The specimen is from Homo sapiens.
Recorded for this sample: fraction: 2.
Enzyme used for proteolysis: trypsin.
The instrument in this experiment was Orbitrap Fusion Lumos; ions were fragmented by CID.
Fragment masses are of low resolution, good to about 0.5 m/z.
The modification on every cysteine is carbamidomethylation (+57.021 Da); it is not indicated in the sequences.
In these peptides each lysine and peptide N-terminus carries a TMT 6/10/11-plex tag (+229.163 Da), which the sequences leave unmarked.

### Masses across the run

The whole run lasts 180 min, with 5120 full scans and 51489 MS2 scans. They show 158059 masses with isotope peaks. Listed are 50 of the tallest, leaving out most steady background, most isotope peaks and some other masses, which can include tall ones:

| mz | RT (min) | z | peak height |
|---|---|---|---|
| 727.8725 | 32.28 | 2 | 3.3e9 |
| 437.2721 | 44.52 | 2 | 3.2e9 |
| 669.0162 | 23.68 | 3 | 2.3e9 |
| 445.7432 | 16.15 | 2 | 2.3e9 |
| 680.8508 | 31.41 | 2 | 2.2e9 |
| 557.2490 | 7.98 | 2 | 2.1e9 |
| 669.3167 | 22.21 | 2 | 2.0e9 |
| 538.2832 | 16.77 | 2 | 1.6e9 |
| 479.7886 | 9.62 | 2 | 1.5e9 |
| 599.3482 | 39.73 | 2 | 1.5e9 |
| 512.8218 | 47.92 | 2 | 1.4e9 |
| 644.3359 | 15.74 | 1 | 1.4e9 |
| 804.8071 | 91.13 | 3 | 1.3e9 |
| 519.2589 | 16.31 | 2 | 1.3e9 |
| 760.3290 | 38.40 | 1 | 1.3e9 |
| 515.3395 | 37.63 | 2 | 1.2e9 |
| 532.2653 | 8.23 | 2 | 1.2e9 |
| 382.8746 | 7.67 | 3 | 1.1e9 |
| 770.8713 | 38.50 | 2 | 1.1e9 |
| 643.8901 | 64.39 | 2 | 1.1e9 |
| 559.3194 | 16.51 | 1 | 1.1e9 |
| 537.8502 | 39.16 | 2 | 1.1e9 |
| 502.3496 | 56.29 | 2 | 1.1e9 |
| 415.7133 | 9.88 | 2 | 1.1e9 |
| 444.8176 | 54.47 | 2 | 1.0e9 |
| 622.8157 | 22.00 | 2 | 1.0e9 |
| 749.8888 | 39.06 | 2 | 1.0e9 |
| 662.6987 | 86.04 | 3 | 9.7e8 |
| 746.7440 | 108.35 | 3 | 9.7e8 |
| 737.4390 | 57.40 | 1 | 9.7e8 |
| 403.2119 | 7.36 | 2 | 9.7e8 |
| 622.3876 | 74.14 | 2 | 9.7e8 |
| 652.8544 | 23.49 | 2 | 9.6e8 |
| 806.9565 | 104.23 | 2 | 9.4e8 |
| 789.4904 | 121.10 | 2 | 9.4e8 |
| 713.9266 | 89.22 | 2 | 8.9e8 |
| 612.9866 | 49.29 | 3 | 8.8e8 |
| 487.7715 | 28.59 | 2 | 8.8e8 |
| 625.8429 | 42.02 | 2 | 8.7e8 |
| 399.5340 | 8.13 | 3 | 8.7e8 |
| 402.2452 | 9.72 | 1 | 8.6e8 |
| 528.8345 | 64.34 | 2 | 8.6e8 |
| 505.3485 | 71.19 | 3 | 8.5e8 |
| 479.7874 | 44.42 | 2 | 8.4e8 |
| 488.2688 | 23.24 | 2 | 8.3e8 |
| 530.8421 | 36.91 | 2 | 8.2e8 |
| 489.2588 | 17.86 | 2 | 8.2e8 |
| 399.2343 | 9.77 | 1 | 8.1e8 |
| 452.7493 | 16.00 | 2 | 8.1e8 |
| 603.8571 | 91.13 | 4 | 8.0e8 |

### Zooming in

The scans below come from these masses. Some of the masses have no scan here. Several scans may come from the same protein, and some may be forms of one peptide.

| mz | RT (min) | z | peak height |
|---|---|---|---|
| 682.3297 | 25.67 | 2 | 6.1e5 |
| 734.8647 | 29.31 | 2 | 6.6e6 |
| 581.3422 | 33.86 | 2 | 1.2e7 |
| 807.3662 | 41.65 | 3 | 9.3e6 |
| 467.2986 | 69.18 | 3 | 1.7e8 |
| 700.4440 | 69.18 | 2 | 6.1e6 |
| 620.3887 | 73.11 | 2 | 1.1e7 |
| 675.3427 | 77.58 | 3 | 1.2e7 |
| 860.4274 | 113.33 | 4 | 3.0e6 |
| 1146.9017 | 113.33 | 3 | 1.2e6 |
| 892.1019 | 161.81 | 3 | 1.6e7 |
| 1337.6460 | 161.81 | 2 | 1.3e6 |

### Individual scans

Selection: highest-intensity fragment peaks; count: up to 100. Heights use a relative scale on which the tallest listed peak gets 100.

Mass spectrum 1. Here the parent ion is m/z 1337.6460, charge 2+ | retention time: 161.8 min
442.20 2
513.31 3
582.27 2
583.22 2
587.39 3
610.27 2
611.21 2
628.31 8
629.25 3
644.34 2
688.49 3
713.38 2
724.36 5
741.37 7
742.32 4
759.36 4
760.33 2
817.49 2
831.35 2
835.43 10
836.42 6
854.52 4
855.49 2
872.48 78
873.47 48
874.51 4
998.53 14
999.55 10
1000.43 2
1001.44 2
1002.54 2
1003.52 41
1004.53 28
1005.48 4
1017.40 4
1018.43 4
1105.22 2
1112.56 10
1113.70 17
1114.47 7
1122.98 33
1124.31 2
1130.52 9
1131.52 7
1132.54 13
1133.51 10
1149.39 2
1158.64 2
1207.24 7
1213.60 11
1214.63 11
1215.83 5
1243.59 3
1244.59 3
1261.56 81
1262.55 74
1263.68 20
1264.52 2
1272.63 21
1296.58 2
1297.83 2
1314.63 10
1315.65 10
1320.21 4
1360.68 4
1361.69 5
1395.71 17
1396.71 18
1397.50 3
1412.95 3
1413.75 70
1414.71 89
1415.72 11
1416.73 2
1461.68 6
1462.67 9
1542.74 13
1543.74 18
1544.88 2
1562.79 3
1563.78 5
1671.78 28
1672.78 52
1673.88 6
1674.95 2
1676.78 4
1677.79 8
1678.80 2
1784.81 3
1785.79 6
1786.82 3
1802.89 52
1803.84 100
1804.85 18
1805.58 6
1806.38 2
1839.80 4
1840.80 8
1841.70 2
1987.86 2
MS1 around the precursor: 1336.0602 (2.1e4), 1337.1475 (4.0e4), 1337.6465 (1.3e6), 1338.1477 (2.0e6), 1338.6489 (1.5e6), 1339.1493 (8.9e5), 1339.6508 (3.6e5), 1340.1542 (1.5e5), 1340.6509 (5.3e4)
Fragment assignments: {"y6": 644.34, "y8 +PM": 872.48, "y9 +M": 1003.52, "y10 +E": 1132.54, "y11 +E": 1261.56, "y12 +V": 1360.68, "y13 +T": 1461.68, "y14 +T": 1562.79, "y15 +N": 1676.78, "y16 +Y": 1839.80, "b3 +DIE": 587.39, "b4 +T": 688.49, "b5 +F": 835.43, "b6 +Y": 998.53, "b7 +N": 1112.56, "b8 +T": 1213.60, "b9 +T": 1314.63, "b10 +V": 1413.75, "b11 +E": 1542.74, "b12 +E": 1671.78, "b13 +M": 1802.89, "y5-NH3": 513.31, "y8-H2O": 854.52, "y11-H2O": 1243.59, "b10-H2O": 1395.71, "b10-NH3": 1396.71, "b13-H2O": 1784.81, "b13-NH3": 1785.79, "b5 M+1": 836.42, "y8 M+1": 873.47, "b6 M+1": 999.55, "y9 M+1": 1004.53, "y10 M+1": 1133.51, "y11 M+1": 1262.55, "b9 M+1": 1315.65, "b13-NH3 M+1": 1786.82}
Matches:
* DIETFYNTTVEEMPMNVADLI	near certain
From: Eukaryotic initiation factor 4A-II (EIF4A2, Q14240)

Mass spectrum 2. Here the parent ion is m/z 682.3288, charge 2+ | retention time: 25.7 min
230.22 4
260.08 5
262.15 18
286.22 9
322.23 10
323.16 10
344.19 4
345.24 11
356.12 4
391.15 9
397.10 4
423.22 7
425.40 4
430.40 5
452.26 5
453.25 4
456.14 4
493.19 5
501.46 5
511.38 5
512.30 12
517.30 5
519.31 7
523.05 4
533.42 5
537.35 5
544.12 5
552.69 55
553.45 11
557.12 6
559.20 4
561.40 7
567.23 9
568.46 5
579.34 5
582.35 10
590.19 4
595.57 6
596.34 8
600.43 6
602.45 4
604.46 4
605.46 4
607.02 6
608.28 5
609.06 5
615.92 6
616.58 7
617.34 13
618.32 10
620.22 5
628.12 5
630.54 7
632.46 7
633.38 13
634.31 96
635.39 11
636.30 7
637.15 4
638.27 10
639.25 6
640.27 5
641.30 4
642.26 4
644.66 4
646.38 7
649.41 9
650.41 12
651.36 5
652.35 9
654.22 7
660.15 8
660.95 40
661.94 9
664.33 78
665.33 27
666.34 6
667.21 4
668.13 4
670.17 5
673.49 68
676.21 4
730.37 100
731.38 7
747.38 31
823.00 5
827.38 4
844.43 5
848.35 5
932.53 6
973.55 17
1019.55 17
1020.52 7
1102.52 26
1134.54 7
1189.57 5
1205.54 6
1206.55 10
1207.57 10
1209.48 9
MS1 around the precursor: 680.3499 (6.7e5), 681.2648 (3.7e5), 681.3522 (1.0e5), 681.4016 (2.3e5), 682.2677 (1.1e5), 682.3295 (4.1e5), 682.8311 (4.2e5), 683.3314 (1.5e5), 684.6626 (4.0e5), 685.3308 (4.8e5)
Fragment assignments: {"y2 +SR": 262.15, "y3 +E": 391.15, "y5 +PE": 617.34, "y6 +L": 730.37, "y8 +SD": 932.53, "y9 +S": 1019.55, "b1 +D": 345.24, "b3 +SS": 519.31, "b4 +D": 634.31, "b5 +L": 747.38, "b6 +P": 844.43, "b7 +E": 973.55, "b8 +E": 1102.52, "b9 +S": 1189.57, "prec-H2O++": 673.49, "b4 M+1": 635.39, "y6 M+1": 731.38, "y9 M+1": 1020.52}
Matches:
* DSSDLPEESR	near certain
From: Intraflagellar transport protein 140 homolog (IFT140, Q96RY7)

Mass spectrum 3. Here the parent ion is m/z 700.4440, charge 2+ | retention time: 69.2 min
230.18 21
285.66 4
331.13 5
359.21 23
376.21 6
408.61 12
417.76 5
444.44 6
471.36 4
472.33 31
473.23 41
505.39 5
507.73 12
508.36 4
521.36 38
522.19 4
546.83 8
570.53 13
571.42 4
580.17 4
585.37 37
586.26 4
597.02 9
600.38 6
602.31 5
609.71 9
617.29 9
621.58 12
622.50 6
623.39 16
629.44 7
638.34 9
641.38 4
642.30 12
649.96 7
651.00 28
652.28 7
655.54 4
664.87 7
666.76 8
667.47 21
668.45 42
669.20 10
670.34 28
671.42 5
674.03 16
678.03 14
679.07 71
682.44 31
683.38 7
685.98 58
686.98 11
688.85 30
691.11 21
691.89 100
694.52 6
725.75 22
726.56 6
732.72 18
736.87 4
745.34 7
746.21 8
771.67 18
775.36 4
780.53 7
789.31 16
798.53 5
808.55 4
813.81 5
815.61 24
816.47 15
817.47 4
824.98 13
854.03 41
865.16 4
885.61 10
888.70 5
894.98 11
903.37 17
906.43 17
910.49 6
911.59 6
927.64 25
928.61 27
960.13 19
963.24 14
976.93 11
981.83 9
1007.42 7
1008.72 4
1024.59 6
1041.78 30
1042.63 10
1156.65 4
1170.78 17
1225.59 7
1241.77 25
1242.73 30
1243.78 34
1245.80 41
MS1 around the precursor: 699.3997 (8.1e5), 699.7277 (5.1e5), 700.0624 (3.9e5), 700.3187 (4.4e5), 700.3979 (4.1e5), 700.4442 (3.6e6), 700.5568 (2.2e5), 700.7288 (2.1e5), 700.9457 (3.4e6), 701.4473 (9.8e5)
Fragment assignments: {"y1 +K": 376.21, "y2 +P": 473.23, "y3 +R": 629.44, "y4 +W": 815.61, "y5 +L": 928.61, "y6 +I": 1041.78, "y6++": 521.36, "b1 +E": 359.21, "b2 +I": 472.33, "b3 +L": 585.37, "b5 +WR": 927.64, "b6 +P": 1024.59, "y4-NH3": 798.53, "y5-NH3": 911.59, "a2": 444.44, "prec-H2O++": 691.89, "b3 M+1": 586.26, "y4 M+1": 816.47, "y6 M+1": 1042.63}
Matches:
* EILWRPK	near certain
From: Asparagine synthetase [glutamine-hydrolyzing] (ASNS, P08243)

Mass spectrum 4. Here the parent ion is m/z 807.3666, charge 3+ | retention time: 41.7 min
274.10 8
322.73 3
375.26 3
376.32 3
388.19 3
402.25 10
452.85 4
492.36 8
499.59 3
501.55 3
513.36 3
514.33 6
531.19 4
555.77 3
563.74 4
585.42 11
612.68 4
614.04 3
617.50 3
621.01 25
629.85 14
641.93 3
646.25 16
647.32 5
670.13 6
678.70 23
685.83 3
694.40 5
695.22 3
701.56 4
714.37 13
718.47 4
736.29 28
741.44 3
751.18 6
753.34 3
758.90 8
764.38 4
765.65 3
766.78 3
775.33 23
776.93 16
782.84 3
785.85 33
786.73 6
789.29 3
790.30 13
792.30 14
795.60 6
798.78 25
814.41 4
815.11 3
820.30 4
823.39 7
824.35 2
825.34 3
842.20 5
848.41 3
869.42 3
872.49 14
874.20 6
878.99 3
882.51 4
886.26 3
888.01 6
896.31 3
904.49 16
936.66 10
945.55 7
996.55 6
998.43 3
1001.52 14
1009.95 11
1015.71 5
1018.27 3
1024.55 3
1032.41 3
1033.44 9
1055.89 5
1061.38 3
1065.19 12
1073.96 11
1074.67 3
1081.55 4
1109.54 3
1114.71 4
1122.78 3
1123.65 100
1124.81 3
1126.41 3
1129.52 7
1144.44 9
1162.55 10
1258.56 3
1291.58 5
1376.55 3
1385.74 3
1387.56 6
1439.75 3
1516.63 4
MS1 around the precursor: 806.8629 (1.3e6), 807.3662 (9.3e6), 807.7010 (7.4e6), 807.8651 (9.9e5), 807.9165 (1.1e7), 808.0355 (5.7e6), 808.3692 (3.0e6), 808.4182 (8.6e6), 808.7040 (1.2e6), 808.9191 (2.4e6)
Fragment assignments: {"y2 +VR": 274.10, "y3 +Q": 402.25, "y6 +EDE": 775.33, "y7 +E": 904.49, "y8 +E": 1033.44, "y9 +E": 1162.55, "y10 +E": 1291.58, "y13++ +TEQ": 825.34, "b3 +NGL": 514.33, "b4 +A": 585.42, "b5 +E": 714.37, "b7 +GT": 872.49, "b8 +E": 1001.52, "b9 +Q": 1129.52, "b10 +E": 1258.56, "b10++": 629.85, "b11++ +E": 694.40, "b12 +E": 1516.63, "b12++": 758.90, "b13++ +E": 823.39, "b16++ +EDE": 1009.95, "b17++ +Q": 1073.96, "b18++ +V": 1123.65, "y9-H2O": 1144.44, "b10-H2O++": 621.01, "b15-H2O++": 936.66, "b17-H2O++": 1065.19, "y5 or y10++": 646.25}
Matches:
* NGLAEGTEQEEEEEDEQVR	near certain
From: N-alpha-acetyltransferase 30 (NAA30, Q147X3)

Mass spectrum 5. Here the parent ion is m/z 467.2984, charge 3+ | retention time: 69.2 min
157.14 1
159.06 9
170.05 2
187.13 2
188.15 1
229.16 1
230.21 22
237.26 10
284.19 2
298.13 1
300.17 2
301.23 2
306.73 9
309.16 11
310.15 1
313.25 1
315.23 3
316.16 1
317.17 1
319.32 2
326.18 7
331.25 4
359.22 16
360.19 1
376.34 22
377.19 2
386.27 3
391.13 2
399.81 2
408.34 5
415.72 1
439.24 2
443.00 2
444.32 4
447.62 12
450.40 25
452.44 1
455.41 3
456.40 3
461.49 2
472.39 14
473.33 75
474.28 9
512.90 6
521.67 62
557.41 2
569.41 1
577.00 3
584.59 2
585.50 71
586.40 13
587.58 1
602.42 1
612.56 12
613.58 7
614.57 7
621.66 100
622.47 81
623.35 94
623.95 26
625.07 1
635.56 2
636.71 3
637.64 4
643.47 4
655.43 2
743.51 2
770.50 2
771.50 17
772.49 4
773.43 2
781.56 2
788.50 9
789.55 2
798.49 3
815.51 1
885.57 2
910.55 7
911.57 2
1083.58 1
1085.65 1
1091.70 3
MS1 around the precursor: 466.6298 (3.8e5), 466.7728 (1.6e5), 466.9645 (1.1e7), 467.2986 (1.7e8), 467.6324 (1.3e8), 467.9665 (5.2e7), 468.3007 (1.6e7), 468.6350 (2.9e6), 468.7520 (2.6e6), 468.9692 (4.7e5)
Same neutral mass as scan 3, in a different charge state and at about the same time. Recurring here: scan 3's b1, b2, b3, y1, y2, y4 and y6++.
Fragment assignments: {"y1 +K": 376.34, "y2 +P": 473.33, "y2++": 237.26, "y3++ +R": 315.23, "y4 +W": 815.51, "y4++": 408.34, "y6++ +IL": 521.67, "b1 +E": 359.22, "b2 +I": 472.39, "b3 +L": 585.50, "b4 +W": 771.50, "b4++": 386.27, "y4-NH3": 798.49, "b5-NH3": 910.55, "a1": 331.25, "a2": 444.32, "a3": 557.41, "imm. W": 159.06, "b1 M+1": 360.19, "y1 M+1": 377.19, "y2 M+1": 474.28, "b3 M+1": 586.40, "b4 M+1": 772.49, "b5-NH3 M+1": 911.57}
Matches:
* EILWRPK	near certain
From: Asparagine synthetase [glutamine-hydrolyzing] (ASNS, P08243)

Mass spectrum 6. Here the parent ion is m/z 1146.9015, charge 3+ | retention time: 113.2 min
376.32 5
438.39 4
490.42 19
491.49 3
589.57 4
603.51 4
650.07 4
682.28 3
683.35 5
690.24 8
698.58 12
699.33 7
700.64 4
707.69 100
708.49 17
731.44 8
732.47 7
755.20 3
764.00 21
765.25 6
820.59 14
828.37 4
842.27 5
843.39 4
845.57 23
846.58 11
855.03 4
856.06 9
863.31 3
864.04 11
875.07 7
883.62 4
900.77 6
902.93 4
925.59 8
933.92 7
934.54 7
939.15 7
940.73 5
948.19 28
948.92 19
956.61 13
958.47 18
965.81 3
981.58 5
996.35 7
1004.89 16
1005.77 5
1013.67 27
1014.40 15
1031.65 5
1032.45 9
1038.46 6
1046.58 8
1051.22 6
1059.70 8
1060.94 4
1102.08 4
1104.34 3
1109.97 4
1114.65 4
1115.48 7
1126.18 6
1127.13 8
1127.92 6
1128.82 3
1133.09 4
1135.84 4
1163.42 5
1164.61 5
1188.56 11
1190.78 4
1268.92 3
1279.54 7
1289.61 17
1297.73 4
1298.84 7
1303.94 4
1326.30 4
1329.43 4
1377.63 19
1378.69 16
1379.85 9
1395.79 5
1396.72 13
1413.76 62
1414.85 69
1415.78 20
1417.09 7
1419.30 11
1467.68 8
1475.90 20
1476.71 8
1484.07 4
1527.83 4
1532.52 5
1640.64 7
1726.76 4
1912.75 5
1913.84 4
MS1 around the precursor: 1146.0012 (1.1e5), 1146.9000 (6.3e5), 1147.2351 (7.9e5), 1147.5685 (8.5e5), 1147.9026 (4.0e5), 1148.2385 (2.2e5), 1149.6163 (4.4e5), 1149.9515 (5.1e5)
Fragment assignments: {"y1 +K": 376.32, "y2 +N": 490.42, "y3 +I": 603.51, "y4 +Q": 731.44, "y5 +N": 845.57, "y6 +L": 958.47, "y7 +T": 1059.70, "y8 +E": 1188.56, "y10 +PQ": 1413.76, "y10++": 707.69, "y11++ +I": 764.00, "y13++ +SW": 900.77, "b9": 1163.42, "b11 +DV": 1377.63, "b13++ +DM(ox)": 820.59, "b14 +S": 1726.76, "b14++": 864.04, "b15 +W": 1912.75, "b16++ +I": 1013.67, "b18++ +PQ": 1126.18, "b21++ +ETL": 1297.73, "y10-H2O": 1395.79, "y10-NH3": 1396.72, "b8-NH3": 1032.45, "b15-H2O++": 948.19, "b16-H2O++ or b16-NH3++": 1004.89, "y2 M+1": 491.49, "y5 M+1": 846.58, "b9 M+1": 1164.61, "b11 M+1": 1378.69, "y10 M+1": 1414.85, "b15 M+1": 1913.84}
Matches:
* VEMGTSSQNDVDM(ox)SWIPQETLNQINK	very likely
* VEM(ox)GTSSQNDVDMSWIPQETLNQINK	long shot
From: Translocon-associated protein subunit alpha (SSR1, P43307)

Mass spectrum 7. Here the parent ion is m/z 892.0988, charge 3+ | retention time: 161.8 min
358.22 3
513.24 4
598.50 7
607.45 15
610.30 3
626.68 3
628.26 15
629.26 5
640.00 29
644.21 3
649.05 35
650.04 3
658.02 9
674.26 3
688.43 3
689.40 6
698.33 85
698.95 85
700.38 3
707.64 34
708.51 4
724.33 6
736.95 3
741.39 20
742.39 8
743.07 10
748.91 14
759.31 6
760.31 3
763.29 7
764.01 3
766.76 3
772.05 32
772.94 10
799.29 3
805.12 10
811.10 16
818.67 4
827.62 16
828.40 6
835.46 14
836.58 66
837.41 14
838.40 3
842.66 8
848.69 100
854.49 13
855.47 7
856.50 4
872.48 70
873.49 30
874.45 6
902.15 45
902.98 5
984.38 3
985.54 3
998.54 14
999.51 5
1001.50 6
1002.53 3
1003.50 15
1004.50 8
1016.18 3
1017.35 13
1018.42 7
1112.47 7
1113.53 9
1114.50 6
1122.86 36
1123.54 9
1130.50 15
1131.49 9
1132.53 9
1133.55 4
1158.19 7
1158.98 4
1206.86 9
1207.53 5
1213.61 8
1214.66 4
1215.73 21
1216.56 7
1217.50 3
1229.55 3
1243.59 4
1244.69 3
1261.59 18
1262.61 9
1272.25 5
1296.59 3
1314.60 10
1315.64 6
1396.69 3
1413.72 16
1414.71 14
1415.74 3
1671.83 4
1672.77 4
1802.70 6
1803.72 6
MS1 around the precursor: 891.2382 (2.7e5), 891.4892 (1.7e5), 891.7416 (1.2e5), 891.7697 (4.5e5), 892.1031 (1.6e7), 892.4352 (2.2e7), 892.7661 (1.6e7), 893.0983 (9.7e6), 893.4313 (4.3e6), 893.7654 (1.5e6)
The same neutral mass as scan 1, at another charge and at about the same time. The peaks in common include scan 1's b9, b10, b12, b13, y8, y9, y10 and y11.
Fragment assignments: {"y8": 872.48, "y9 +M": 1003.50, "y10 +E": 1132.53, "y11 +E": 1261.59, "b4": 688.43, "b5 +F": 835.46, "b6 +Y": 998.54, "b7 +N": 1112.47, "b8 +T": 1213.61, "b8++": 607.45, "b9 +T": 1314.60, "b9++": 658.02, "b10 +V": 1413.72, "b10++": 707.64, "b11++ +E": 772.05, "b12 +E": 1671.83, "b12++": 836.58, "b13 +M": 1802.70, "b13++": 902.15, "b17++": 1122.86, "b18++ +A": 1158.19, "b19++ +D": 1215.73, "b20++ +L": 1272.25, "y8-H2O": 854.49, "y9-H2O": 985.54, "y11-H2O": 1243.59, "b9-H2O": 1296.59, "b10-NH3": 1396.69, "b10-H2O++": 698.33, "b12-H2O++": 827.62, "b17-H2O++": 1113.53, "y8 M+1": 873.49, "b6 M+1": 999.51, "y9 M+1": 1004.50, "y10 M+1": 1133.55, "b8 M+1": 1214.66, "y11-H2O M+1": 1244.69, "y11 M+1": 1262.61, "b9 M+1": 1315.64, "b10 M+1": 1414.71, "b12 M+1": 1672.77, "b13 M+1": 1803.72}
Matches:
* DIETFYNTTVEEMPMNVADLI	very likely
From: Eukaryotic initiation factor 4A-II (EIF4A2, Q14240)

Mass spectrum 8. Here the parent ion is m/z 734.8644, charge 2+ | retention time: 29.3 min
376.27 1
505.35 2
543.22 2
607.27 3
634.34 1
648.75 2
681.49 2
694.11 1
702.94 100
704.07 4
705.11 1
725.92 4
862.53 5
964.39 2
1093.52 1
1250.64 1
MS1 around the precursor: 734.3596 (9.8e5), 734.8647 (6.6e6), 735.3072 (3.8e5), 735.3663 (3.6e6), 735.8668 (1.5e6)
Fragment assignments: {"y1 +K": 376.27, "y2 +E": 505.35, "y3 +E": 634.34, "y5 +EV": 862.53, "b3 +DM(ox)D": 607.27, "b6 +EVE": 964.39, "b7 +E": 1093.52, "prec-H2O++": 725.92}
Matches:
* DM(ox)DEVEEK	very likely
From: Molybdopterin synthase catalytic subunit (MOCS2, O96007)

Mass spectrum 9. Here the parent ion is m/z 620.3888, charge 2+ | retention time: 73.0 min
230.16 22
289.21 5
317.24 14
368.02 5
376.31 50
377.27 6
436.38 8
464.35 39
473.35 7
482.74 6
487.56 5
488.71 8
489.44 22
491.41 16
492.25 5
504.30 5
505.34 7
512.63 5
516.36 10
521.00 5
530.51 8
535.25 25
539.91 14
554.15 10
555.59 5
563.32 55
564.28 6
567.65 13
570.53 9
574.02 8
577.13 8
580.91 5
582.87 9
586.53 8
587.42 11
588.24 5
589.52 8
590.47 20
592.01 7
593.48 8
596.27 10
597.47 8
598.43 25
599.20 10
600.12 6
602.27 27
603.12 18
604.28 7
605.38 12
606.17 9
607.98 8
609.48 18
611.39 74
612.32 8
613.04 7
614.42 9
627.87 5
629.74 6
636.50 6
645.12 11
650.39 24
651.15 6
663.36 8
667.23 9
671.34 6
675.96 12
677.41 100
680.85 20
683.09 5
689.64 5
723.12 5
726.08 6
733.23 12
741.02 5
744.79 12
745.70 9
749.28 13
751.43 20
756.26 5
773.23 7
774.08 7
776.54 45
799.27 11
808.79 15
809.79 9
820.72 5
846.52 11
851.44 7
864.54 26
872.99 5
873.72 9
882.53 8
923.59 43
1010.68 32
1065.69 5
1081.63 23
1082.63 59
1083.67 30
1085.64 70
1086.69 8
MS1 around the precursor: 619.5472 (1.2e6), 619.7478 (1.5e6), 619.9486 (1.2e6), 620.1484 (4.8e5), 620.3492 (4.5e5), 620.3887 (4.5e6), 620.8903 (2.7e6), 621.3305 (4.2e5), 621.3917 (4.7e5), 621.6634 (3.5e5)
Fragment assignments: {"y1 +K": 376.31, "y2 +L": 489.44, "y3 +T": 590.47, "y4 +S": 677.41, "y5 +V": 776.54, "y6 +F": 923.59, "b1 +S": 317.24, "b2 +F": 464.35, "b3 +V": 563.32, "b4 +S": 650.39, "b5 +T": 751.43, "b6 +L": 864.54, "b6-H2O": 846.52, "a1": 289.21, "a2": 436.38, "prec-H2O++": 611.39, "y1 M+1": 377.27, "b3 M+1": 564.28}
Matches:
* SFVSTLK	near certain
From: UPF0711 protein C18orf21 (C18orf21, Q32NC0)

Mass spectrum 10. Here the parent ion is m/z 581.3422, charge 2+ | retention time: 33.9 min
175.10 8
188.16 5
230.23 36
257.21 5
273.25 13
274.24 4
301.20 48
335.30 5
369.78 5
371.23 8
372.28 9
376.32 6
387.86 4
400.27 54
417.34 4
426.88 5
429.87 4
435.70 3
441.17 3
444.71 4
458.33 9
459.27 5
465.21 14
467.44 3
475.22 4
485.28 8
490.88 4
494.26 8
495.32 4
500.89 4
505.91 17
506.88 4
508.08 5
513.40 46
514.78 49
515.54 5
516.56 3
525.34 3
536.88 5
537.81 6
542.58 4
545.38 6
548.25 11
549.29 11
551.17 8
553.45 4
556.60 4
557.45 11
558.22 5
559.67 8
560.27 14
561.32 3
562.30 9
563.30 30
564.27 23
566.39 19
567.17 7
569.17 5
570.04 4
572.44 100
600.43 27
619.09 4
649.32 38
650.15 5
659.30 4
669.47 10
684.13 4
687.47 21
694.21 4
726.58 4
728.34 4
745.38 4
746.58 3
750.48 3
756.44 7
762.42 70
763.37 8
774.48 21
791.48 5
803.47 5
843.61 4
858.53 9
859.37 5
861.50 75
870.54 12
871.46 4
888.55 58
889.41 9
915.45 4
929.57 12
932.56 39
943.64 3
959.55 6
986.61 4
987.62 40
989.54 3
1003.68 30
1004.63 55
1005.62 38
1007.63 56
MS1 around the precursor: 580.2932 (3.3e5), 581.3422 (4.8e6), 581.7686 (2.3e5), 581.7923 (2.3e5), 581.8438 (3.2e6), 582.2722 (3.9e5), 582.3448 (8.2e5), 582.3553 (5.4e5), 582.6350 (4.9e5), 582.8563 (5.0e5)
Fragment assignments: {"y1 +R": 175.10, "y2 +V": 274.24, "y4 +SN": 475.22, "y5 +S": 562.30, "y6 +S": 649.32, "y7 +L": 762.42, "y8 +V": 861.50, "b1 +A": 301.20, "b2 +V": 400.27, "b3 +L": 513.40, "b4 +S": 600.43, "b5 +S": 687.47, "b6 +S": 774.48, "b7 +N": 888.55, "b8 +V": 987.62, "y2-NH3": 257.21, "y3-NH3": 371.23, "y4-NH3": 458.33, "y7-NH3": 745.38, "b5-H2O": 669.47, "b6-H2O": 756.44, "b7-H2O": 870.54, "a1": 273.25, "a2": 372.28, "a8": 959.55, "prec-H2O++": 572.44, "y6 M+1": 650.15, "y7 M+1": 763.37, "b7 M+1": 889.41}
Matches:
* AVLSSSNVR	near certain
From: RNA-binding protein 10 (RBM10, P98175)

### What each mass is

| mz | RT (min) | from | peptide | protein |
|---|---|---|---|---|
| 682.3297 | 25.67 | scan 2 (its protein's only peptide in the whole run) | DSSDLPEESR | IFT140 (rests on one peptide) |
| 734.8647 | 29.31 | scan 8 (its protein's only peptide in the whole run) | DM(ox)DEVEEK | MOCS2 (rests on one peptide) |
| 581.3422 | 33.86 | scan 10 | AVLSSSNVR | RBM10 |
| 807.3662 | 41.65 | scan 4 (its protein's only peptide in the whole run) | NGLAEGTEQEEEEEDEQVR | NAA30 (rests on one peptide) |
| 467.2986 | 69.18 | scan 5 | EILWRPK | ASNS |
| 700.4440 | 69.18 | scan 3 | EILWRPK | ASNS |
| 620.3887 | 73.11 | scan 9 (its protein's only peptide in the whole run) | SFVSTLK | C18orf21 (rests on one peptide) |
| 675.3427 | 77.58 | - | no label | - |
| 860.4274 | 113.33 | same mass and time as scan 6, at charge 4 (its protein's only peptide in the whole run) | VEMGTSSQNDVDM(ox)SWIPQETLNQINK (site uncertain) | SSR1 (rests on one peptide) |
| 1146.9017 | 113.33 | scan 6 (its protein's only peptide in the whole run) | VEMGTSSQNDVDM(ox)SWIPQETLNQINK (site uncertain) | SSR1 (rests on one peptide) |
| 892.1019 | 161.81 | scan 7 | DIETFYNTTVEEMPMNVADLI | EIF4A2 |
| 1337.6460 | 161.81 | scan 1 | DIETFYNTTVEEMPMNVADLI | EIF4A2 |